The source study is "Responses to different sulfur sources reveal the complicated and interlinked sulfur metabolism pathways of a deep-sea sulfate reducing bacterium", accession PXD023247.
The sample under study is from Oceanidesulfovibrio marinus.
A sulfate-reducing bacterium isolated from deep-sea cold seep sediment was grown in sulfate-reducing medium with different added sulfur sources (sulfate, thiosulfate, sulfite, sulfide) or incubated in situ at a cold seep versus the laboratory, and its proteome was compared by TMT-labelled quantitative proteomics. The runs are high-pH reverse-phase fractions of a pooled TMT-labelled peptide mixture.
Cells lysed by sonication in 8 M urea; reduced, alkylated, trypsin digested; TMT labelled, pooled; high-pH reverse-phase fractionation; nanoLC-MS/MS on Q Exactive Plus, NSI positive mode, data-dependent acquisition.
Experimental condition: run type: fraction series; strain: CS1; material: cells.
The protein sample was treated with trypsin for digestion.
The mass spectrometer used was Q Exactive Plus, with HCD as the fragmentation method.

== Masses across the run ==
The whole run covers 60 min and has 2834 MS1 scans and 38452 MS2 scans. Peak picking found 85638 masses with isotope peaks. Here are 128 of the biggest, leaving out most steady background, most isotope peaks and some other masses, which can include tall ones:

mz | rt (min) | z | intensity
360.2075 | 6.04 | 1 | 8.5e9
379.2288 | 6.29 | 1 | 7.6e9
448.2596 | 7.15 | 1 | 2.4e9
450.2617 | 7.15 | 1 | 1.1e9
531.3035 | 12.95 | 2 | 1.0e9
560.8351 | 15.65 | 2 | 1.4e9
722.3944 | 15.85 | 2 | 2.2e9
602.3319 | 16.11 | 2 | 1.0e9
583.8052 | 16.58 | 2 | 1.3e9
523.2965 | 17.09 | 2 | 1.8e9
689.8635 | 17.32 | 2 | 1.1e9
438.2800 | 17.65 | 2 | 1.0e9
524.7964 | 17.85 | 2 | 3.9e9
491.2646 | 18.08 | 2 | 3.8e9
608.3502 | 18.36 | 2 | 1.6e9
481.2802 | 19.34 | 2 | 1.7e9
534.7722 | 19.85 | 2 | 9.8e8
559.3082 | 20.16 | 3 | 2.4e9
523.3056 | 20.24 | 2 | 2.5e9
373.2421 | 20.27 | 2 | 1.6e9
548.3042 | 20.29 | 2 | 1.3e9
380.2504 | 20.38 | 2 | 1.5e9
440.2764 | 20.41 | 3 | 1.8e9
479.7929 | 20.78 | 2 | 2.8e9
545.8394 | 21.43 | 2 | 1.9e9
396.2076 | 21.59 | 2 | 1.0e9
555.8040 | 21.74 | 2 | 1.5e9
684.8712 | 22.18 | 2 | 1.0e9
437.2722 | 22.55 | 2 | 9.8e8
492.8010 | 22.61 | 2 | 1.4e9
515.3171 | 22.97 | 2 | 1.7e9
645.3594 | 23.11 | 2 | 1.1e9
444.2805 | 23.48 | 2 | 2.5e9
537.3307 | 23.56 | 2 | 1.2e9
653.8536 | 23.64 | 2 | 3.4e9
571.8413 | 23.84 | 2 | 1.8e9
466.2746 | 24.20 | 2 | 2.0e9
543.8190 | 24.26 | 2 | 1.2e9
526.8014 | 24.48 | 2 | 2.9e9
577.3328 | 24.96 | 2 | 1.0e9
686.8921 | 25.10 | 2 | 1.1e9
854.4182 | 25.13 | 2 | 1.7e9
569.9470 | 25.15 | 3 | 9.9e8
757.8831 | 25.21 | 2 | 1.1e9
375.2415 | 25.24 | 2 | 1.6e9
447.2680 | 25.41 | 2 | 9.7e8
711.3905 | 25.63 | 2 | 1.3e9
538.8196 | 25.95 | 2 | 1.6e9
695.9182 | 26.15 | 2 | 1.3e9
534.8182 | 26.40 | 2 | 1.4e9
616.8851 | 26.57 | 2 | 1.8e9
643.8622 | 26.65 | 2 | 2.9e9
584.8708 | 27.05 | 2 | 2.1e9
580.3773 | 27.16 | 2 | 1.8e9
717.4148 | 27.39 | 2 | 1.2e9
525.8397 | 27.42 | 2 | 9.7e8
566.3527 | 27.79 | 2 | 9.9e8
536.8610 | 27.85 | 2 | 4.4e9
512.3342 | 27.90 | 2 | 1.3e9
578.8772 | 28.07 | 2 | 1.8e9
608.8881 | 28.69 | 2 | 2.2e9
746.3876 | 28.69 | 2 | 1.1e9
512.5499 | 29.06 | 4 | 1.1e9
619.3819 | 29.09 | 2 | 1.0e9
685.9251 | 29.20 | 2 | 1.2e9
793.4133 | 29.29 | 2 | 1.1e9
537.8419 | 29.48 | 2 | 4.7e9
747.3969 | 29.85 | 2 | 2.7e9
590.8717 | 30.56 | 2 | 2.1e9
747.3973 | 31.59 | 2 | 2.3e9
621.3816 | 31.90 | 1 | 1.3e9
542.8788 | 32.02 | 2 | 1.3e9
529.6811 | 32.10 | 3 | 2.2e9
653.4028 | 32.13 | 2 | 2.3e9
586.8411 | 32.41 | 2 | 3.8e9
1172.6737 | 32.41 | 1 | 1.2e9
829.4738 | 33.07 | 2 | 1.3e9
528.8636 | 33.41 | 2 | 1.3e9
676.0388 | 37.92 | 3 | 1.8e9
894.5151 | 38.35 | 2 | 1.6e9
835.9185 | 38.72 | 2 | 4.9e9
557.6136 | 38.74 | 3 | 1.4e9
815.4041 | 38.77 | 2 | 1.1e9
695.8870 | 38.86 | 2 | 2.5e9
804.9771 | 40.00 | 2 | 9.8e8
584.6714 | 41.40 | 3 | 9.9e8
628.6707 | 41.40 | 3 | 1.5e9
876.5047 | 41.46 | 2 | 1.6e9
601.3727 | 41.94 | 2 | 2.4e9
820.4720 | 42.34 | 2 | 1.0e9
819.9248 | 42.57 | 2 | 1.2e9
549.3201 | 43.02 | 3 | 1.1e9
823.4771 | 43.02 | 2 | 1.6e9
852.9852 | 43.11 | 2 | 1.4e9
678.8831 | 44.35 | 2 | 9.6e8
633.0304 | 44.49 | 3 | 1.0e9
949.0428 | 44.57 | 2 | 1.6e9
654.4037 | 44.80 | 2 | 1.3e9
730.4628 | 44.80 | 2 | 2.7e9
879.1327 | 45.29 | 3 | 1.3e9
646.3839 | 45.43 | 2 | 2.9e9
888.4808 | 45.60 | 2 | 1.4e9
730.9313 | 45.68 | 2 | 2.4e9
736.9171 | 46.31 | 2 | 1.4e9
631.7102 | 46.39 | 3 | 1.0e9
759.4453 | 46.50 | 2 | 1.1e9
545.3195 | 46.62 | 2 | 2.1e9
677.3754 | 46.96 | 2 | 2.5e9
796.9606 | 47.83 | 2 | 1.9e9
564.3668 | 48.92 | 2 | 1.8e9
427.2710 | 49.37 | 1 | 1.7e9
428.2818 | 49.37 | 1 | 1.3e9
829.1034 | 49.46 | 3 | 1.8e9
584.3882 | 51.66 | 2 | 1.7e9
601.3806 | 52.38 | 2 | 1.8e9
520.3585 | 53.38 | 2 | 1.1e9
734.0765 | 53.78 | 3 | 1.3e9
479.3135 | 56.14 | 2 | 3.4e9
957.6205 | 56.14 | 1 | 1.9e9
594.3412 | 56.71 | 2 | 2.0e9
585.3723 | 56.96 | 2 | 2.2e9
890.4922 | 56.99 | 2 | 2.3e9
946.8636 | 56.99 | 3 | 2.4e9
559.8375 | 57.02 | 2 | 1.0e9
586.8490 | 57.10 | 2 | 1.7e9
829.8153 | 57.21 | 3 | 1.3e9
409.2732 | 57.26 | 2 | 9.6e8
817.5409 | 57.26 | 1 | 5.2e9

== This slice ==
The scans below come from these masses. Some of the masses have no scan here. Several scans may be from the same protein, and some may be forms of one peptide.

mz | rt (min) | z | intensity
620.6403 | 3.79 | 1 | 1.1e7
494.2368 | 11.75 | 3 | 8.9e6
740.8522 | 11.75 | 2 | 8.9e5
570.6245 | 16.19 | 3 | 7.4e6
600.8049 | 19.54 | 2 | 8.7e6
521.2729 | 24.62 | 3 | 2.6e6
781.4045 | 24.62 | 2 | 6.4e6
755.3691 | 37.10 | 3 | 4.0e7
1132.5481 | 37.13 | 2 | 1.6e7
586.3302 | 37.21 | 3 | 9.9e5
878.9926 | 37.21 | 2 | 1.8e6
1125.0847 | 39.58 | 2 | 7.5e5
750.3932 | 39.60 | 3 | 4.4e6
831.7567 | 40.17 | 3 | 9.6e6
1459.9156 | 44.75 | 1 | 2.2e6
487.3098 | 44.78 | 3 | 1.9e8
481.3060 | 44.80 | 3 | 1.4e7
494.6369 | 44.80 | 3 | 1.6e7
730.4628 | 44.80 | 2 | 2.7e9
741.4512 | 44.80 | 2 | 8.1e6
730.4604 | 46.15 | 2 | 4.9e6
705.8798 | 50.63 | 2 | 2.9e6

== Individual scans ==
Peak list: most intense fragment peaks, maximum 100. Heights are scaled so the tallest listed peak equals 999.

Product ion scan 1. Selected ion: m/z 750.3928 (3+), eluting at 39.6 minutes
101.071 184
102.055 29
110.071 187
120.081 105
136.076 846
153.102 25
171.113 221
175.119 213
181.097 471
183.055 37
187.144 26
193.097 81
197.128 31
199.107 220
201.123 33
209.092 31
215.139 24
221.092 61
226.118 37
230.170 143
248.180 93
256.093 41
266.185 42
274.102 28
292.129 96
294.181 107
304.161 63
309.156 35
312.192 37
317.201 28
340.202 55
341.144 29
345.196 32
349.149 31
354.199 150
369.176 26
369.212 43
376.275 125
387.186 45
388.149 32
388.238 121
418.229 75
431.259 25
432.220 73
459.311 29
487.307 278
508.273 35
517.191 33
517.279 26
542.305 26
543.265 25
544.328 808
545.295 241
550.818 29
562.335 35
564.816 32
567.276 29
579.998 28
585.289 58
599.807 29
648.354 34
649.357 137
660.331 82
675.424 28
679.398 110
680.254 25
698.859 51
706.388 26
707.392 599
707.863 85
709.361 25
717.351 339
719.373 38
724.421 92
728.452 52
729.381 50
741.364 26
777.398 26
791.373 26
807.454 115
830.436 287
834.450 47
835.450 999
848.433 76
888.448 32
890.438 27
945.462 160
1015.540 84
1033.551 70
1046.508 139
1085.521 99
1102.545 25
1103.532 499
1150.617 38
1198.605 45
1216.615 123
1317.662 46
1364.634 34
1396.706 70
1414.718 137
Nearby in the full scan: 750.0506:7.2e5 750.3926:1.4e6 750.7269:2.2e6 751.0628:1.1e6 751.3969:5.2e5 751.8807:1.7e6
Top hit: (+229.16)-SAVGYQPTLGTDLGDLQER - 0.99
Protein: ATP synthase subunit beta (atpD, A0A6P1ZNR4)
Ion assignments: 835.45 b6 | 136.08 immonium Y | 544.33 b4 | 707.39 b5 | 1103.53 y10 | 181.10 int. PT-18 | 717.35 y6 | 830.44 y7 | 487.31 b3 | 171.11 int. AV | 199.11 int. PT | 175.12 y1 | 101.07 immonium Q | 945.46 y8 | 230.17 tag ion | 1046.51 y9 | 1414.72 y13 | 1216.62 y11 | 388.24 b2 | 807.45 a6 | 679.40 a5 | 294.18 int. PTL-18 | 1085.52 y10-18 | 292.13 int. YQ | 707.86 y13^2+ | 1015.54 b8-18 | 660.33 y5 | 193.10 int. GY-28 | 432.22 y3 | 1033.55 b8 | 1396.71 y13-18 | 304.16 y2 | 221.09 int. GY | 585.29 int. PTLGTD | 698.86 y13-18^2+ | 1317.66 y12 | 1198.61 y11-18 | 387.19 int. LGTD | 369.21 int. PTLG | 256.09 int. GTD-18 | 226.12 int. QP | 312.19 int. PTL | 197.13 int. TL-18 | 349.15 int. GYQ | 102.06 immonium E | 459.31 a3 | 599.81 y11-18^2+ | 317.20 b1 | 274.10 int. GTD | 187.14 int. TL-28 | 543.27 y10-18^2+ | 215.14 int. TL

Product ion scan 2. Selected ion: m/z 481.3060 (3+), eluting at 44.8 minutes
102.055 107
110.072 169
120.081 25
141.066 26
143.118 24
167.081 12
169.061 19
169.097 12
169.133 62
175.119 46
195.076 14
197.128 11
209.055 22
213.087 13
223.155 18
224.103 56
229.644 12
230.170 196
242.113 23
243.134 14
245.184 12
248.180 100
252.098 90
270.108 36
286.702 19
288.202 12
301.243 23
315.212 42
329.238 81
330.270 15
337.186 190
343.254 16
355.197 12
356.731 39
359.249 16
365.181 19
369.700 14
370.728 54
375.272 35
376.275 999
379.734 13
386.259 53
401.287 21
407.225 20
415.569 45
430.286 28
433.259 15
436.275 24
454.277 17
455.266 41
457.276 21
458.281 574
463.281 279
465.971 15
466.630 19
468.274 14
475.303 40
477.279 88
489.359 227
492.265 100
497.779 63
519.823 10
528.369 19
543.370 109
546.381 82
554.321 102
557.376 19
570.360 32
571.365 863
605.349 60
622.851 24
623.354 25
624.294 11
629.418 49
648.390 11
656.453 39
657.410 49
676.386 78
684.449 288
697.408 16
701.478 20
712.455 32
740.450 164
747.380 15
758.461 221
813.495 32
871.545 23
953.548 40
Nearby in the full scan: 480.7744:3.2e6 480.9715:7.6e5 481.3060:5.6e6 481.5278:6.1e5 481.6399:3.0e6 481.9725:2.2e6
Top hit: (+229.16)-VELLET(-18.01)GIK(+229.16) - 0.90
Protein: ATP synthase subunit beta (atpD, A0A6P1ZNR4)
Ion assignments: 376.28 y1 | 571.37 b3 | 458.28 b2 | 684.45 b4 | 489.36 y2 | 758.46 y5 | 230.17 tag ion | 740.45 y5-18 | 543.37 a3 | 102.06 immonium E | 252.10 int. ET(-18.01)G-18 | 546.38 y3 | 329.24 b1 | 370.73 y5-18^2+ | 629.42 y4 | 315.21 y4^2+ | 475.30 prec-18^3+ | 953.55 b7 | 656.45 a4 | 270.11 int. ET(-18.01)G | 813.50 b5 | 430.29 a2 | 141.07 int. T(-18.01)G | 436.28 y6^2+ | 871.55 y6 | 301.24 a1 | 528.37 y3-18 | 359.25 y1-17 | 195.08 int. ET(-18.01)-18 | 243.13 int. EL | 379.73 y5^2+ | 213.09 int. ET(-18.01) | 245.18 y2^2+

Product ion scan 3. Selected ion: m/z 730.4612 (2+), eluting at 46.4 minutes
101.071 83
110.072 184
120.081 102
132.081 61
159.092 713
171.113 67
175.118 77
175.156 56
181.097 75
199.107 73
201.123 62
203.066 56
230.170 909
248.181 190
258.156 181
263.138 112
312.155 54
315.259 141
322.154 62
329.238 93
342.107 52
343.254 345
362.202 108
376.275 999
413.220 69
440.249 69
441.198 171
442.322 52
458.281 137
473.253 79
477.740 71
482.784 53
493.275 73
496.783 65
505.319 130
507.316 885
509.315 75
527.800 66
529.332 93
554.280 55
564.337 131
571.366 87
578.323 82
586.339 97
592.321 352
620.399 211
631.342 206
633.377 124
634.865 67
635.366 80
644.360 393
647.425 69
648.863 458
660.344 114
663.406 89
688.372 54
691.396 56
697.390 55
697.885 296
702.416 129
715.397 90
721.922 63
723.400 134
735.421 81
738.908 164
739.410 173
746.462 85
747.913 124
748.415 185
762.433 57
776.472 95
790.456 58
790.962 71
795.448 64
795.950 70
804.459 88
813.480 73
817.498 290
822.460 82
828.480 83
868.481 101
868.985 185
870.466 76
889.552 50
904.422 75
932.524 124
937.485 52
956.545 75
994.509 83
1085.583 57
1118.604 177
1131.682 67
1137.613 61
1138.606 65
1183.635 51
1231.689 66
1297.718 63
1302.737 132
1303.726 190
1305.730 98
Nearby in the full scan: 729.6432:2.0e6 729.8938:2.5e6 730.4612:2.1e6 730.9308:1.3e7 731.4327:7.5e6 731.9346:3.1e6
Compared with scan 2, this peptide measures about 18.01 Da heavier. Recurring here: that scan's b1, b2, b3, b5 and y1. Shifted by that mass: that scan's y4 to 647.43, y5 to 776.47, y6 to 889.55.
Top hit: (+229.16)-VELLETGIK(+229.16) - 0.90
Protein: ATP synthase subunit beta (atpD, A0A6P1ZNR4)
Ion assignments: 376.28 y1 | 230.17 tag ion | 458.28 b2 | 776.47 y5 | 329.24 b1 | 571.37 b3 | 813.48 b5 | 647.43 y4 | 1131.68 y8 | 889.55 y6
Likely co-fragmented peptide: (+229.16)-LWDALQEK(+229.16) (2+, m/z 730.93): 505.32 y2 | 529.33 b2 | 633.38 y3 | 644.36 b3 | 715.40 b4 | 746.46 y4 | 817.50 y5 | 828.48 b5 | 932.52 y6 | 956.55 b6 | 1085.58 b7 | 1118.60 y7

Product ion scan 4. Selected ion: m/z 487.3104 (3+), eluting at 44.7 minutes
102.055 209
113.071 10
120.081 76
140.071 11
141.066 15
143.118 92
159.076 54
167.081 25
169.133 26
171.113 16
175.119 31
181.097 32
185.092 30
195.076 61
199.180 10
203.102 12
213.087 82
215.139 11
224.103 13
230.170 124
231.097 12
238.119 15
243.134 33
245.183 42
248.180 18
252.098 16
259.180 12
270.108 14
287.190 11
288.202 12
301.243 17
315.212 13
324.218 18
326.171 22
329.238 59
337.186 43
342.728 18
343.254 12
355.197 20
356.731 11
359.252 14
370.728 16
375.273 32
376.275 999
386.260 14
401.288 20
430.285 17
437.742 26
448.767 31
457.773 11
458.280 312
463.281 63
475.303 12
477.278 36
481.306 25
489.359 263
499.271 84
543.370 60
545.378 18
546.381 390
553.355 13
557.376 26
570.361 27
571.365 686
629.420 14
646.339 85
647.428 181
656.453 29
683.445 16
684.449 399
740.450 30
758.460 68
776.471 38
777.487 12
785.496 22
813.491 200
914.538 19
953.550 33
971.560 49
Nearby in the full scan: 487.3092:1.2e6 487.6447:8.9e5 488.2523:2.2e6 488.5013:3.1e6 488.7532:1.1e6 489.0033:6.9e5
The same neutral mass as scan 3, at another charge, but 2 min earlier. The peaks in common include scan 3's b1, b2, b3, b5, y1, y4 and y5.
Top hit: (+229.16)-VELLETGIK(+229.16) - 0.99
Protein: ATP synthase subunit beta (atpD, A0A6P1ZNR4)
Ion assignments: 376.28 y1 | 571.37 b3 | 684.45 b4 | 546.38 y3 | 458.28 b2 | 489.36 y2 | 102.06 immonium E | 813.49 b5 | 647.43 y4 | 230.17 tag ion | 143.12 int. GI-28 | 213.09 int. ET-18 | 758.46 y5-18 | 543.37 a3 | 329.24 b1 | 159.08 int. TG | 971.56 b7 | 245.18 y2^2+ | 776.47 y5 | 953.55 b7-18 | 243.13 int. EL | 656.45 a4 | 481.31 prec-18^3+ | 785.50 a5 | 914.54 b6 | 324.22 y4^2+ | 430.29 a2 | 301.24 a1 | 171.11 int. GI | 141.07 int. TG-18 | 629.42 y4-18 | 359.25 y1-17 | 553.36 b3-18 | 315.21 y4-18^2+ | 231.10 int. ET | 203.10 int. ET-28 | 215.14 int. EL-28

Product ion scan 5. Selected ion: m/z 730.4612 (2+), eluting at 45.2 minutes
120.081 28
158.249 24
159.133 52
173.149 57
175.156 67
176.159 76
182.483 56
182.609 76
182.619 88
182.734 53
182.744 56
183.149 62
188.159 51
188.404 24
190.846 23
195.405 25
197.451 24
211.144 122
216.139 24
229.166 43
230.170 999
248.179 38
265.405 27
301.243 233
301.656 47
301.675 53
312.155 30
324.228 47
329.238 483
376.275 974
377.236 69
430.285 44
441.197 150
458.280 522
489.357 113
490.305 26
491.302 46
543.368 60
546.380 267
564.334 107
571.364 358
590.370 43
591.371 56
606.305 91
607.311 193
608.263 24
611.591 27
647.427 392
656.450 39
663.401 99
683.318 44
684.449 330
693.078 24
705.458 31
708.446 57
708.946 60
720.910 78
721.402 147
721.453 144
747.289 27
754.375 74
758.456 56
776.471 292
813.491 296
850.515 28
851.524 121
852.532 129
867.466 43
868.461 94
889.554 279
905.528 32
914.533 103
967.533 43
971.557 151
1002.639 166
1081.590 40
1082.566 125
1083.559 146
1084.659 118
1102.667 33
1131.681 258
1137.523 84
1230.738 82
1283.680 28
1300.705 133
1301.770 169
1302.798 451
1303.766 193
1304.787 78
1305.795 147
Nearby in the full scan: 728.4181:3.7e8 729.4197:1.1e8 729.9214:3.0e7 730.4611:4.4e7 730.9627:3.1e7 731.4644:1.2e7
The same precursor as scan 3. The peaks in common include that scan's b2, b3, b5, y1, y4, y5, y6 and y8.
Top hit: (+229.16)-VELLETGIK(+229.16) - 0.99
Protein: ATP synthase subunit beta (atpD, A0A6P1ZNR4)
Ion assignments: 230.17 tag ion | 376.28 y1 | 458.28 b2 | 329.24 b1 | 647.43 y4 | 571.36 b3 | 684.45 b4 | 813.49 b5 | 776.47 y5 | 889.55 y6 | 546.38 y3 | 1131.68 y8 | 301.24 a1 | 1002.64 y7 | 971.56 b7 | 721.45 prec-18^2+ | 489.36 y2 | 914.53 b6 | 543.37 a3 | 758.46 y5-18 | 430.29 a2 | 656.45 a4

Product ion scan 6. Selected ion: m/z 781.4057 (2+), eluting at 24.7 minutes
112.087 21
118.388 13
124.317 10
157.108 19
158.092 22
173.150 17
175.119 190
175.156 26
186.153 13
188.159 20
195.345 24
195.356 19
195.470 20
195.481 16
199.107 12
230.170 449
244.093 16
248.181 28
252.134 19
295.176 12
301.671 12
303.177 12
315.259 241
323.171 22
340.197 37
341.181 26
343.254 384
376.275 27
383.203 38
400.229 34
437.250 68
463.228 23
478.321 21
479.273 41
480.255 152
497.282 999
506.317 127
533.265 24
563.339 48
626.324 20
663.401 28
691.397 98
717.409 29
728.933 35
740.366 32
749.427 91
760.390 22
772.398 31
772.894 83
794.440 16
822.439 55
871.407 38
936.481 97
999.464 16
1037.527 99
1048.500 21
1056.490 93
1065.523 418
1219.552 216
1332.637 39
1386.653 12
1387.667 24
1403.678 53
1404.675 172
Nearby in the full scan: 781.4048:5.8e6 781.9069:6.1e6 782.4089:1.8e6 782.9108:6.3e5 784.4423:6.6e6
Top hit: (+229.16)-IYGQMNEPPGAR - 0.99
Protein: ATP synthase subunit beta (atpD, A0A6P1ZNR4)
Ion assignments: 497.28 y5 | 230.17 tag ion | 1065.52 b7 | 343.25 b1 | 315.26 a1 | 1219.55 y11 | 175.12 y1 | 480.26 y5-17 | 506.32 b2 | 1037.53 a7 | 691.40 b4 | 936.48 b6 | 1056.49 y10 | 772.89 prec-17^2+ | 822.44 b5 | 563.34 b3 | 871.41 y8 | 383.20 y4-17 | 400.23 y4 | 740.37 y7 | 772.40 prec-18^2+ | 663.40 a4 | 323.17 int. PPGA | 158.09 y1-17 | 478.32 a2 | 1048.50 b7-17 | 112.09 immonium R-17 | 626.32 y6 | 252.13 int. PPG | 157.11 y1-18 | 999.46 y9 | 794.44 a5 | 244.09 int. NE | 303.18 y3

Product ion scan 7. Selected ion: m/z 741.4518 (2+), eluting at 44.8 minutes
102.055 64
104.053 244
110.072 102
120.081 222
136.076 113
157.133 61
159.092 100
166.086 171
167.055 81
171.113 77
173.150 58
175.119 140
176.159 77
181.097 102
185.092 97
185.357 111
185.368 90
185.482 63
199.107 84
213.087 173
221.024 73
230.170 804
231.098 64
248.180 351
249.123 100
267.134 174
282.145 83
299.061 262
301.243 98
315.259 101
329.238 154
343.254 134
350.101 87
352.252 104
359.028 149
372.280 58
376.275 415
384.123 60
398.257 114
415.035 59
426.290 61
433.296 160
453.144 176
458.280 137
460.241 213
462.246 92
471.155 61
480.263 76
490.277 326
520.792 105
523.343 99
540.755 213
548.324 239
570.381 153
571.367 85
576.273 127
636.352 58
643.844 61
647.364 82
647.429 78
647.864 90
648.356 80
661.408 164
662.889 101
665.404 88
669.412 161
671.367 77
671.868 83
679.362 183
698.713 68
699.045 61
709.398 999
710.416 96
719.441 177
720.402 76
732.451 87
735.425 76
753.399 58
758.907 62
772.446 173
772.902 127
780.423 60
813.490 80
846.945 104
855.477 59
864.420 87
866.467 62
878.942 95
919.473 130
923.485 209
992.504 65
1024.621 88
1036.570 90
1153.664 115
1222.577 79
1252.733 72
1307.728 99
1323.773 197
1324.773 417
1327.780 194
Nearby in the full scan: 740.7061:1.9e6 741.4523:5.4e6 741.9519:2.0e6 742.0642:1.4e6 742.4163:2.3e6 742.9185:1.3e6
Top hit: (+229.16)-VELLETGIK(+229.16) + a sodium ion in place of a proton (+21.982 Da) (site open) - 0.40
Protein: ATP synthase subunit beta (atpD, A0A6P1ZNR4), if the peptide is right
Ion assignments: 230.17 tag ion | 376.28 y1 | 329.24 b1 | 458.28 b2 | 1153.66 y8 | 301.24 a1 | 1024.62 y7 | 732.45 prec-18^2+ | 571.37 b3 | 647.43 y4 | 102.06 immonium E

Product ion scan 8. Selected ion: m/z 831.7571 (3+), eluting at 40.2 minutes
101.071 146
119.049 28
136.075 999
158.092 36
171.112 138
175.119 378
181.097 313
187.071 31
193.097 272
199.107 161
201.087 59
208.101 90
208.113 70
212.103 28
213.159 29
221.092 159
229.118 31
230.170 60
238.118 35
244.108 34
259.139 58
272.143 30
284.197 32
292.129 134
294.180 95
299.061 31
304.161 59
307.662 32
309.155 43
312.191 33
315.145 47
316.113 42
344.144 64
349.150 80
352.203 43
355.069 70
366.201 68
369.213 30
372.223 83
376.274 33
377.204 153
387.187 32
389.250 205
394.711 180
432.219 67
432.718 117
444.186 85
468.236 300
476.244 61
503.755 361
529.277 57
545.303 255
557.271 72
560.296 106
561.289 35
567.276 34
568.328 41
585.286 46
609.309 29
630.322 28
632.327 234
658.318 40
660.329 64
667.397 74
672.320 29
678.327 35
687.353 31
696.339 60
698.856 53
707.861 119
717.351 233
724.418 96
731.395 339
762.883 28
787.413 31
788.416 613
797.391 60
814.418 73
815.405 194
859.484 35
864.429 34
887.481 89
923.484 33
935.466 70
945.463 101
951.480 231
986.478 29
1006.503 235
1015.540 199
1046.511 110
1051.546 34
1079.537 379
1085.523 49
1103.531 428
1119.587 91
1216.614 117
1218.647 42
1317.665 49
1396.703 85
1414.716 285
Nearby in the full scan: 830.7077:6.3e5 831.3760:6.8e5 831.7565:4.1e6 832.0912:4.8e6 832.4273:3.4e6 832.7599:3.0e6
Relative to scan 1, the neutral mass is about 244.09 Da heavier. The peaks in common include scan 1's y6, y8, y9, y10, y11, y12, y13 and y13^2+. Shifted by that mass: scan 1's b1 to 561.29 (b3 here), b2 to 632.33 (b4 here), b3 to 731.40 (b5 here), b4 to 788.42 (b6 here), b5 to 951.48 (b7 here).
Top hit: (+229.16)-M(+15.99)PSAVGYQPTLGTDLGDLQER - 0.99
Protein: ATP synthase subunit beta (atpD, A0A6P1ZNR4)
Ion assignments: 136.08 immonium Y | 788.42 b6 | 1103.53 y10 | 1079.54 b8 | 175.12 y1 | 731.40 b5 | 181.10 int. PT-18 | 1414.72 y13 | 193.10 int. GY-28 | 545.30 y4 | 632.33 b4 | 717.35 y6 | 951.48 b7 | 1015.54 b8-64 | 199.11 int. PT | 221.09 int. GY | 377.20 b1 | 101.07 immonium Q | 171.11 int. AV | 292.13 int. YQ | 707.86 y13^2+ | 1216.61 y11 | 1046.51 y9 | 945.46 y8 | 724.42 b6-64 | 294.18 int. PTL-18 | 208.10 y3-17^2+ | 887.48 b7-64 | 1396.70 y13-18 | 349.15 int. GYQ | 667.40 b5-64 | 432.22 y3 | 660.33 y5 | 230.17 tag ion | 304.16 y2 | 698.86 y13-18^2+ | 1085.52 y10-18 | 1317.67 y12 | 585.29 int. PTLGTD | 568.33 b4-64 | 158.09 y1-17 | 561.29 b3 | 1051.55 a8 | 312.19 int. PTL | 923.48 a7 | 387.19 int. LGTD | 229.12 int. DL | 369.21 int. PTLG | 762.88 y14-18^2+

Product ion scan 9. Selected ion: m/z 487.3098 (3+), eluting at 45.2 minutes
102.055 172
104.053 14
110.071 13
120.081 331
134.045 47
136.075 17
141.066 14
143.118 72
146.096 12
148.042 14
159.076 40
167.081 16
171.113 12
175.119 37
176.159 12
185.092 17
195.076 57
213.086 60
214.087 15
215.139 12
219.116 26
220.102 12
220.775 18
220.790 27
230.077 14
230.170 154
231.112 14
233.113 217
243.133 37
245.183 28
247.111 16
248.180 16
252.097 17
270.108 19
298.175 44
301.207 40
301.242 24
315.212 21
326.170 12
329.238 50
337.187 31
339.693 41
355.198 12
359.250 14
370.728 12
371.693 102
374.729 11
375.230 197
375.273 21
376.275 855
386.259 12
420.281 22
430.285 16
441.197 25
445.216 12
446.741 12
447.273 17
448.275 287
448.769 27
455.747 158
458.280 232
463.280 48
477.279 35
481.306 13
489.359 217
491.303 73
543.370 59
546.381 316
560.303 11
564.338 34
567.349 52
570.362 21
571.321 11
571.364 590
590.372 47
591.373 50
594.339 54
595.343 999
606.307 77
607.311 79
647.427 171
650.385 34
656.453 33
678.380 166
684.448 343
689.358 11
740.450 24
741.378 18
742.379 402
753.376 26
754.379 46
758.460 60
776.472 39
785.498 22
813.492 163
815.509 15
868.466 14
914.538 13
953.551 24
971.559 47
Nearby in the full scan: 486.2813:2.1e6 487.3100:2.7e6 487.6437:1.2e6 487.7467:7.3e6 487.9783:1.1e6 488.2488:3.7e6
The same neutral mass as scan 3, at another charge. Shared peaks include that scan's b1, b2, b3, b5, y1, y4 and y5.
Top hit: (+229.16)-VELLETGIK(+229.16) - 0.99
Protein: ATP synthase subunit beta (atpD, A0A6P1ZNR4)
Ion assignments: 376.28 y1 | 571.36 b3 | 684.45 b4 | 546.38 y3 | 458.28 b2 | 489.36 y2 | 102.06 immonium E | 647.43 y4 | 813.49 b5 | 230.17 tag ion | 758.46 y5-18 | 543.37 a3 | 329.24 b1 | 971.56 b7 | 776.47 y5 | 656.45 a4 | 245.18 y2^2+ | 953.55 b7-18 | 301.24 a1 | 785.50 a5 | 315.21 y4-18^2+ | 430.29 a2 | 359.25 y1-17 | 481.31 prec-18^3+ | 914.54 b6

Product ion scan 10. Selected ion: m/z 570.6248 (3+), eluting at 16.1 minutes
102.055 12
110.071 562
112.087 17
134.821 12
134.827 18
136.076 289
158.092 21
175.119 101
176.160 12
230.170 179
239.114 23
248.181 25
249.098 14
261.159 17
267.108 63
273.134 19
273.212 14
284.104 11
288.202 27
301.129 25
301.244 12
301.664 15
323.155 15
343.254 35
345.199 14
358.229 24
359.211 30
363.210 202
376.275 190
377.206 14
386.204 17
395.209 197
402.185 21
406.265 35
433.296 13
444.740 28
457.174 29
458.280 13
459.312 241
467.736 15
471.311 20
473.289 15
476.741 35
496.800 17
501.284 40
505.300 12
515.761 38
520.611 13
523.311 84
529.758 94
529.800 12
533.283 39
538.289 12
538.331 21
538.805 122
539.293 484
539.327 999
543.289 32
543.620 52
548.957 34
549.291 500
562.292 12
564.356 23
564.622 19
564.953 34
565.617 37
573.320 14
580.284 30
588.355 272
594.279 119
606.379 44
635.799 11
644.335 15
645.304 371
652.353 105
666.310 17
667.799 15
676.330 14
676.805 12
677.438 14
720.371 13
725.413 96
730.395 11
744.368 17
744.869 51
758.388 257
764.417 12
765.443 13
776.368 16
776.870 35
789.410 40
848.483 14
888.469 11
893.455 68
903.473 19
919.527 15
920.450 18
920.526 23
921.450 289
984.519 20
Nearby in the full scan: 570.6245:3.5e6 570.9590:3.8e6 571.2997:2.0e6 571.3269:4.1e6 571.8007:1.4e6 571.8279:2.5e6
Top hit: (+229.16)-EGNDLYHEM(+15.99)K(+229.16) - 0.99
Protein: ATP synthase subunit beta (atpD, A0A6P1ZNR4)
Ion assignments: 110.07 immonium H | 549.29 prec-64^3+ | 645.30 b4 | 136.08 immonium Y | 921.45 b6 | 588.36 y3-64 | 758.39 b5 | 459.31 y2-64 | 363.21 y4-64^2+ | 395.21 y4^2+ | 376.28 y1 | 230.17 tag ion | 594.28 b8^2+ | 652.35 y3 | 725.41 y4-64 | 529.76 b7^2+ | 523.31 y2 | 893.46 a6 | 789.41 y4 | 501.28 y6-64^2+ | 533.28 y6^2+ | 476.74 y5^2+ | 564.95 prec-17^3+ | 359.21 b1 | 444.74 y5-64^2+ | 564.62 prec-18^3+ | 386.20 y4-18^2+ | 667.80 b9^2+ | 467.74 y5-18^2+ | 676.33 y9^2+ | 102.06 immonium E | 505.30 y2-18 | 730.40 a5

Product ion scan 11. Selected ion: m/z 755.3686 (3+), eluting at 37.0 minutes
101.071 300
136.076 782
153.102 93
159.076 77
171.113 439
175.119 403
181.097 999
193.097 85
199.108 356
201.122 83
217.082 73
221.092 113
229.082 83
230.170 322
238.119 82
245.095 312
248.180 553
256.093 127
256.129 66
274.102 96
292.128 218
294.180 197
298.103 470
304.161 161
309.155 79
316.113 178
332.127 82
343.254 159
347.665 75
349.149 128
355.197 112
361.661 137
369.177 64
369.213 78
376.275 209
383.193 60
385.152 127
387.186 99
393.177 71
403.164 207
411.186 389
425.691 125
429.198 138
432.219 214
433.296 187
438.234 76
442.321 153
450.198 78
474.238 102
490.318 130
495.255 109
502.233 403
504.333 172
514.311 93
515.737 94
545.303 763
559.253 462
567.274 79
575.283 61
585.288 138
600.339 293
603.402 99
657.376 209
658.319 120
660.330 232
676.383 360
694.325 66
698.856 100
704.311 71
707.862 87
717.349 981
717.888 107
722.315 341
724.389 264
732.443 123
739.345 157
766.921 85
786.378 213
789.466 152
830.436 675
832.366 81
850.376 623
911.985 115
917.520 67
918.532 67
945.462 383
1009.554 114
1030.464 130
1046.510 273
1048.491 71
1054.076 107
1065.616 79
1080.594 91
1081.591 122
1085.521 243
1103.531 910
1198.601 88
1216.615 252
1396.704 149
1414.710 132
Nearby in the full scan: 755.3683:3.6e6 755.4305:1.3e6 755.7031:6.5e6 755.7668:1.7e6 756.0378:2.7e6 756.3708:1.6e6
Against scan 8, the neutral mass is about 229.17 Da lighter. Recurring here: scan 8's y5, y6, y8, y9, y10, y11, y13 and y13^2+. Moved by the same mass: that scan's b3 to 332.13, b4 to 403.16, b5 to 502.23, b6 to 559.25, b7 to 722.32.
Top hit: M(+15.99)PSAVGYQPTLGTDLGDLQER - 0.98
Protein: ATP synthase subunit beta (atpD, A0A6P1ZNR4)
Ion assignments: 181.10 b2-64 | 717.35 y6 | 1103.53 y10 | 136.08 immonium Y | 545.30 y4 | 830.44 y7 | 850.38 b8 | 559.25 b6 | 171.11 int. AV | 175.12 y1 | 502.23 b5 | 945.46 y8 | 199.11 int. PT | 722.32 b7 | 245.10 b2 | 101.07 immonium Q | 1046.51 y9 | 1216.62 y11 | 1085.52 y10-18 | 660.33 y5 | 292.13 int. YQ | 432.22 y3 | 786.38 b8-64 | 403.16 b4 | 304.16 y2 | 1396.70 y13-18 | 585.29 int. PTLGTD | 1414.71 y13 | 1030.46 b10-18 | 349.15 int. GYQ | 385.15 b4-18 | 256.09 int. GTD-18 | 658.32 b7-64 | 221.09 int. GY | 355.20 int. PSAV | 495.26 b6-64 | 474.24 a5 | 698.86 y13-18^2+ | 387.19 int. LGTD | 274.10 int. GTD | 1198.60 y11-18 | 707.86 y13^2+ | 193.10 int. GY-28 | 332.13 b3 | 238.12 int. PSA-18 | 832.37 b8-18 | 369.21 int. PTLG | 159.08 int. SA | 438.23 b5-64 | 217.08 int. TD | 704.31 b7-18 | 256.13 int. PSA | 694.33 a7 | 575.28 int. PSAVGY

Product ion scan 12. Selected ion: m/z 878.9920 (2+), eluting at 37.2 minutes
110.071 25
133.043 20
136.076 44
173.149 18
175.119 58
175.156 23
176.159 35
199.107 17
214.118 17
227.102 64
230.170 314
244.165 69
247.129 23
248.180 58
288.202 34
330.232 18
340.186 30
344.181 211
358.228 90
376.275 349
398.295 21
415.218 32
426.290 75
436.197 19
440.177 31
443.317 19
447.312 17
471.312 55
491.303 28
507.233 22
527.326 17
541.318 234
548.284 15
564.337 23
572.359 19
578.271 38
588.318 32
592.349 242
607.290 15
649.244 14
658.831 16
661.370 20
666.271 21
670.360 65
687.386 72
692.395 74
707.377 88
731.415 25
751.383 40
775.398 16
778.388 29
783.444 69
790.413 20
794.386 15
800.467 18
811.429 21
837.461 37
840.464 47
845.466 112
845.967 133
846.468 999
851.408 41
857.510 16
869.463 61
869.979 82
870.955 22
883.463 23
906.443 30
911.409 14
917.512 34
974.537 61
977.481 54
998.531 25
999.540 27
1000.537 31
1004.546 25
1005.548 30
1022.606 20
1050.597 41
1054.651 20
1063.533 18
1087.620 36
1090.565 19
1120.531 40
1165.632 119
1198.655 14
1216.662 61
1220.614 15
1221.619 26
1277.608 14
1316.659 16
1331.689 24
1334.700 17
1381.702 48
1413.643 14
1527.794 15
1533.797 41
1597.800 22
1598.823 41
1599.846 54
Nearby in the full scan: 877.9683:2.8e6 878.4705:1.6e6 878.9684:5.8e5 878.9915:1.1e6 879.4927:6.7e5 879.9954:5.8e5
Top hit: (+229.16)-PVDELGPIDTDK(+229.16) - 0.99
Protein: ATP synthase subunit beta (atpD, A0A6P1ZNR4)
Ion assignments: 376.28 y1 | 230.17 tag ion | 592.35 y3 | 541.32 b3 | 1165.63 b9 | 707.38 y4 | 869.98 prec-18^2+ | 426.29 b2 | 783.44 b5 | 670.36 b4 | 974.54 y7 | 1216.66 y9 | 1381.70 b11 | 840.46 b6 | 1050.60 b8 | 1087.62 y8 | 917.51 y6 | 491.30 y2 | 1331.69 y10 | 398.30 a2 | 1022.61 a8 | 1198.66 y9-18

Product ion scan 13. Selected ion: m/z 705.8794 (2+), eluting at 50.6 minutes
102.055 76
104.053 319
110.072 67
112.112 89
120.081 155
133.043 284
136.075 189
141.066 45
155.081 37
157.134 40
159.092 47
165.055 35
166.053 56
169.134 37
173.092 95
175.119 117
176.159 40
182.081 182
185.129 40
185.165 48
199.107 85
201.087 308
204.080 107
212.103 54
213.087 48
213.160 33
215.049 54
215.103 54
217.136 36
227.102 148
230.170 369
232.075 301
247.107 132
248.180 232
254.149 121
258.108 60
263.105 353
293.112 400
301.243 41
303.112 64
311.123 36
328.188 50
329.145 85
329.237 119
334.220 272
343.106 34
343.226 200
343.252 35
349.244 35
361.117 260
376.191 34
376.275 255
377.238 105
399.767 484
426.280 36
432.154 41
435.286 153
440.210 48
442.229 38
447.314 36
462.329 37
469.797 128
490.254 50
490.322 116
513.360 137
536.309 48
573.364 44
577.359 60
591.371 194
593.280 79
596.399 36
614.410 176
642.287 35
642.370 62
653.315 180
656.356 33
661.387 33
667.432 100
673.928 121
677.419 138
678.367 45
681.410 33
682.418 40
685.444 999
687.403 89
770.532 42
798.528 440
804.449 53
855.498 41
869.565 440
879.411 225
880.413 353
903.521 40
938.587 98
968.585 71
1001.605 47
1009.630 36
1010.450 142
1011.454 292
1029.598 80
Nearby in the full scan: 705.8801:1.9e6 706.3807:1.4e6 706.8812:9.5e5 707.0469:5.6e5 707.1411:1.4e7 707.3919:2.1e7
Top hit: (+229.16)-VALTALAC(+57.02)AEY - 0.99
Protein: ATP synthase subunit beta (atpD, A0A6P1ZNR4)
Ion assignments: 685.44 b5 | 869.57 b7 | 798.53 b6 | 293.11 y2-18 | 230.17 tag ion | 133.04 immonium C(cam) | 361.12 int. C(+57.02)AE | 136.08 immonium Y | 182.08 y1 | 614.41 b4 | 513.36 b3 | 329.24 b1 | 667.43 b5-18 | 1029.60 b8 | 102.06 immonium E | 303.11 int. AC(+57.02)A | 1001.61 a8 | 770.53 a6 | 301.24 a1 | 432.15 int. AC(+57.02)AE | 311.12 y2 | 596.40 b4-18 | 343.11 int. C(+57.02)AE-18

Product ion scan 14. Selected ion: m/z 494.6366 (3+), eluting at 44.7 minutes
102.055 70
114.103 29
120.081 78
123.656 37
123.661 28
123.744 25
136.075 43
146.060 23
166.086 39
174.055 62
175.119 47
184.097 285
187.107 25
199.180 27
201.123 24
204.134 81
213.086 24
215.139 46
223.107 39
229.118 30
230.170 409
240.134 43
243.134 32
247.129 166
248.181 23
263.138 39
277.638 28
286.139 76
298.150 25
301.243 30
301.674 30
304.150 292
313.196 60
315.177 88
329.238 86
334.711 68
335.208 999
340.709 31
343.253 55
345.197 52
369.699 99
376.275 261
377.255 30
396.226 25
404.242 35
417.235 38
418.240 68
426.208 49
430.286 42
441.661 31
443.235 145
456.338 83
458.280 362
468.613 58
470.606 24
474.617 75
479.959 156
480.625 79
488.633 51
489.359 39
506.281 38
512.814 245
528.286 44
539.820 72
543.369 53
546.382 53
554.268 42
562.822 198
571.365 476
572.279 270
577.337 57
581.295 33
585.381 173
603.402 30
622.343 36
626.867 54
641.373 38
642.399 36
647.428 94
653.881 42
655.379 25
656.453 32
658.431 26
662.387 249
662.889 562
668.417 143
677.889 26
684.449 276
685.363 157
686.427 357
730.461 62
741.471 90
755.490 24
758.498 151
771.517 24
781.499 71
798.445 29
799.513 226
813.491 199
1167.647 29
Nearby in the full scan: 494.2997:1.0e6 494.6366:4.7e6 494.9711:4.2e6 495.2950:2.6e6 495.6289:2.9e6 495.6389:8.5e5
Against scan 4, this peptide measures about 21.98 Da heavier. The peaks in common include that scan's b1, b2, b3, b4, y1, y2, y3 and y4. Moved by the same mass: scan 4's y5 to 798.45.
Top hit: (+229.16)-VELLETGIK(+229.16), carrying a sodium ion in place of a proton (+21.982 Da) at an undetermined site - 0.90
Protein: ATP synthase subunit beta (atpD, A0A6P1ZNR4)
Ion assignments: 571.37 b3 | 230.17 tag ion | 458.28 b2 | 684.45 b4 | 376.28 y1 | 512.81 y7^2+ | 647.43 y4 | 329.24 b1 | 102.06 immonium E | 577.34 y8^2+ | 543.37 a3 | 546.38 y3 | 488.63 prec-18^3+ | 430.29 a2 | 489.36 y2 | 656.45 a4 | 301.24 a1 | 798.45 y5

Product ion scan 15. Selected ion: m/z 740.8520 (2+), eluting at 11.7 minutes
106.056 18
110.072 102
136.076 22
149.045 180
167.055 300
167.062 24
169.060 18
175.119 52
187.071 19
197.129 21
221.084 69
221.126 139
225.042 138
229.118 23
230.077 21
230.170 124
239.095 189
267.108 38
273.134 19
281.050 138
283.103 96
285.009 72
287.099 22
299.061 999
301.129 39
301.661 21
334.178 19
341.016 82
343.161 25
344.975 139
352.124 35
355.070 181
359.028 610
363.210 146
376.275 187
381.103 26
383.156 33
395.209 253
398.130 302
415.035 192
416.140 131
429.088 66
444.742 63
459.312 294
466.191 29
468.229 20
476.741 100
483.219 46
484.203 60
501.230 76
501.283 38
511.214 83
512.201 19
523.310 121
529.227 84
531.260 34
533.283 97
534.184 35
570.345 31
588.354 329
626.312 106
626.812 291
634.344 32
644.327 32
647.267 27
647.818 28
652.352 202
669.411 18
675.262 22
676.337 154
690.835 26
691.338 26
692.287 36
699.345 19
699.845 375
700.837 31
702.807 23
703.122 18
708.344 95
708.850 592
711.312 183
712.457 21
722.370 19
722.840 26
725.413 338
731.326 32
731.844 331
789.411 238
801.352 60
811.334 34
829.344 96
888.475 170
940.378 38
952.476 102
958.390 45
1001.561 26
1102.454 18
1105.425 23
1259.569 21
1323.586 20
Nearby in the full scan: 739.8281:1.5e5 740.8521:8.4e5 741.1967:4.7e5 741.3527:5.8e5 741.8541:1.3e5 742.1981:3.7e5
Relative to scan 10, the neutral mass is about 229.16 Da lighter. The peaks in common include scan 10's y1, y2, y3, y4, y5^2+ and y6^2+. Moved by the same mass: scan 10's b4 to 416.14, b5 to 529.23, b6 to 692.29.
Top hit: EGNDLYHEM(+15.99)K(+229.16) - 0.99
Protein: ATP synthase subunit beta (atpD, A0A6P1ZNR4)
Ion assignments: 708.85 prec-64^2+ | 725.41 y4-64 | 731.84 prec-18^2+ | 588.35 y3-64 | 398.13 b4-18 | 459.31 y2-64 | 789.41 y4 | 652.35 y3 | 376.28 y1 | 888.48 y5-64 | 416.14 b4 | 230.17 tag ion | 523.31 y2 | 110.07 immonium H | 952.48 y5 | 476.74 y5^2+ | 533.28 y6^2+ | 829.34 b7 | 283.10 b3-18 | 529.23 b5 | 511.21 b5-18 | 501.23 a5 | 444.74 y5-64^2+ | 801.35 a7 | 958.39 b8 | 501.28 y6-64^2+ | 940.38 b8-18 | 692.29 b6 | 811.33 b7-18 | 634.34 y3-18 | 647.82 y8^2+ | 1001.56 y6-64 | 343.16 int. NDL | 1105.43 b9 | 675.26 b6-17 | 136.08 immonium Y | 287.10 int. GND | 468.23 y5-17^2+ | 512.20 b5-17 | 187.07 b2 | 169.06 b2-18

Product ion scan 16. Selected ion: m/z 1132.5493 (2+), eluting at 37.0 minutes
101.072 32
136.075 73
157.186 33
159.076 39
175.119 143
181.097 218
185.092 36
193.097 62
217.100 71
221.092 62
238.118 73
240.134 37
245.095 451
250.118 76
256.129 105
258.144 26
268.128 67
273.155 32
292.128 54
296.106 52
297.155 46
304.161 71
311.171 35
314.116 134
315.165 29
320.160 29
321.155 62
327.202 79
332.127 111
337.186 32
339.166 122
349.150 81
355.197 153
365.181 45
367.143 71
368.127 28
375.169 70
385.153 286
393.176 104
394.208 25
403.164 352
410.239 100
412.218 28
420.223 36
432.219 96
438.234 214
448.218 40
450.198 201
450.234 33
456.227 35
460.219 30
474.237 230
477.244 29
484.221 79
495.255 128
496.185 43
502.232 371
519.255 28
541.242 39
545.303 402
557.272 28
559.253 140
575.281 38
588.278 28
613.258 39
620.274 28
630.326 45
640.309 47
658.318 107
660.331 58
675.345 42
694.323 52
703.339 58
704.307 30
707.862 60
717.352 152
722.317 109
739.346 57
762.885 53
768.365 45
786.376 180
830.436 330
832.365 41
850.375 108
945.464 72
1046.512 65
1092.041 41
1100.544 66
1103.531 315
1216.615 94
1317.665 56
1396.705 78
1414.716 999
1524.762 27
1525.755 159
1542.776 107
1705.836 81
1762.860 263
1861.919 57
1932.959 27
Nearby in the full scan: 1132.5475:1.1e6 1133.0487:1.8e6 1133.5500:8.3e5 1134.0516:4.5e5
The same neutral mass as scan 11, at another charge and at about the same time. Recurring here: scan 11's y6, y7, y8, y9, y10, y11, y13 and y13^2+.
Top hit: M(+15.99)PSAVGYQPTLGTDLGDLQER - 0.99
Protein: ATP synthase subunit beta (atpD, A0A6P1ZNR4)
Ion assignments: 1414.72 y13 | 245.10 b2 | 545.30 y4 | 502.23 b5 | 403.16 b4 | 830.44 y7 | 1103.53 y10 | 385.15 b4-18 | 1762.86 y16 | 474.24 a5 | 181.10 b2-64 | 438.23 b5-64 | 786.38 b8-64 | 1525.76 y14-17 | 355.20 int. PSAV | 717.35 y6 | 175.12 y1 | 559.25 b6 | 314.12 b3-18 | 495.26 b6-64 | 339.17 b4-64 | 332.13 b3 | 722.32 b7 | 850.38 b8 | 658.32 b7-64 | 1542.78 y14 | 256.13 int. PSA | 432.22 y3 | 1216.62 y11 | 1705.84 y15 | 349.15 int. GYQ | 484.22 b5-18 | 1396.71 y13-18 | 238.12 int. PSA-18 | 136.08 immonium Y | 945.46 y8 | 217.10 a2 | 304.16 y2 | 375.17 a4 | 268.13 b3-64 | 1100.54 prec-64^2+ | 1046.51 y9 | 221.09 int. GY | 193.10 int. GY-28 | 707.86 y13^2+ | 660.33 y5 | 1861.92 y17 | 1317.67 y12 | 292.13 int. YQ | 762.89 y14-18^2+ | 694.32 a7 | 832.37 b8-18 | 448.22 int. VGYQ | 159.08 int. SA | 541.24 b6-18 | 575.28 int. PSAVGY | 240.13 int. SAV-18 | 185.09 int. PS | 101.07 immonium Q | 704.31 b7-18 | 320.16 int. VGY | 315.17 int. SAVG | 412.22 int. PSAVG | 1932.96 y18 | 1524.76 y14-18 | 258.14 int. SAV

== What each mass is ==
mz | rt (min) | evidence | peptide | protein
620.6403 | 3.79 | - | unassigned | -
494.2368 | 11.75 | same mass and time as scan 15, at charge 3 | EGNDLYHEM(+15.99)K(+229.16) | atpD
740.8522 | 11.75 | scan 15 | EGNDLYHEM(+15.99)K(+229.16) | atpD
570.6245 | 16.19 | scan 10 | (+229.16)-EGNDLYHEM(+15.99)K(+229.16) | atpD
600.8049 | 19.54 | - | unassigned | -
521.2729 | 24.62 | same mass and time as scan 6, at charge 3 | (+229.16)-IYGQMNEPPGAR | atpD
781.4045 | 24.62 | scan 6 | (+229.16)-IYGQMNEPPGAR | atpD
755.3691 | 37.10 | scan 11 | M(+15.99)PSAVGYQPTLGTDLGDLQER | atpD
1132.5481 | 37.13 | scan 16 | M(+15.99)PSAVGYQPTLGTDLGDLQER | atpD
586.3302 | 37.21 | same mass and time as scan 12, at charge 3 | (+229.16)-PVDELGPIDTDK(+229.16) | atpD
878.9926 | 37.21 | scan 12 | (+229.16)-PVDELGPIDTDK(+229.16) | atpD
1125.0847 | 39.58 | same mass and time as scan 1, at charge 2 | (+229.16)-SAVGYQPTLGTDLGDLQER | atpD
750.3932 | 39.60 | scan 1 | (+229.16)-SAVGYQPTLGTDLGDLQER | atpD
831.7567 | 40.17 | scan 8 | (+229.16)-M(+15.99)PSAVGYQPTLGTDLGDLQER | atpD
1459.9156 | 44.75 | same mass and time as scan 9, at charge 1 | (+229.16)-VELLETGIK(+229.16) | atpD
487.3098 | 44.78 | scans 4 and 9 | (+229.16)-VELLETGIK(+229.16) | atpD
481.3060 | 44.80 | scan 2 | (+229.16)-VELLET(-18.01)GIK(+229.16) | atpD
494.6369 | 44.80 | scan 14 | (+229.16)-VELLETGIK(+229.16) plus a sodium ion in place of a proton (+21.982 Da), site not determined | atpD
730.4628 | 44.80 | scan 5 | (+229.16)-VELLETGIK(+229.16) | atpD
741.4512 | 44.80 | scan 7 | (+229.16)-VELLETGIK(+229.16) plus a sodium ion in place of a proton (+21.982 Da), site not determined (only a guess) | atpD, if the peptide is right
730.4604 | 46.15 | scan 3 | (+229.16)-VELLETGIK(+229.16) | atpD
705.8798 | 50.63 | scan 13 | (+229.16)-VALTALAC(+57.02)AEY | atpD

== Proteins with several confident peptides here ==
- Scans 1, 2, 3, 4, 5, 6, 8, 9, 10, 11, 12, 13, 14, 15 and 16: 7 peptides of ATP synthase subunit beta (atpD, A0A6P1ZNR4). These scans cover residues 101-112, 130-138, 192-201, 212-223, 226-236 and 269-289 of its 471 residues. Scan 7 may belong here too.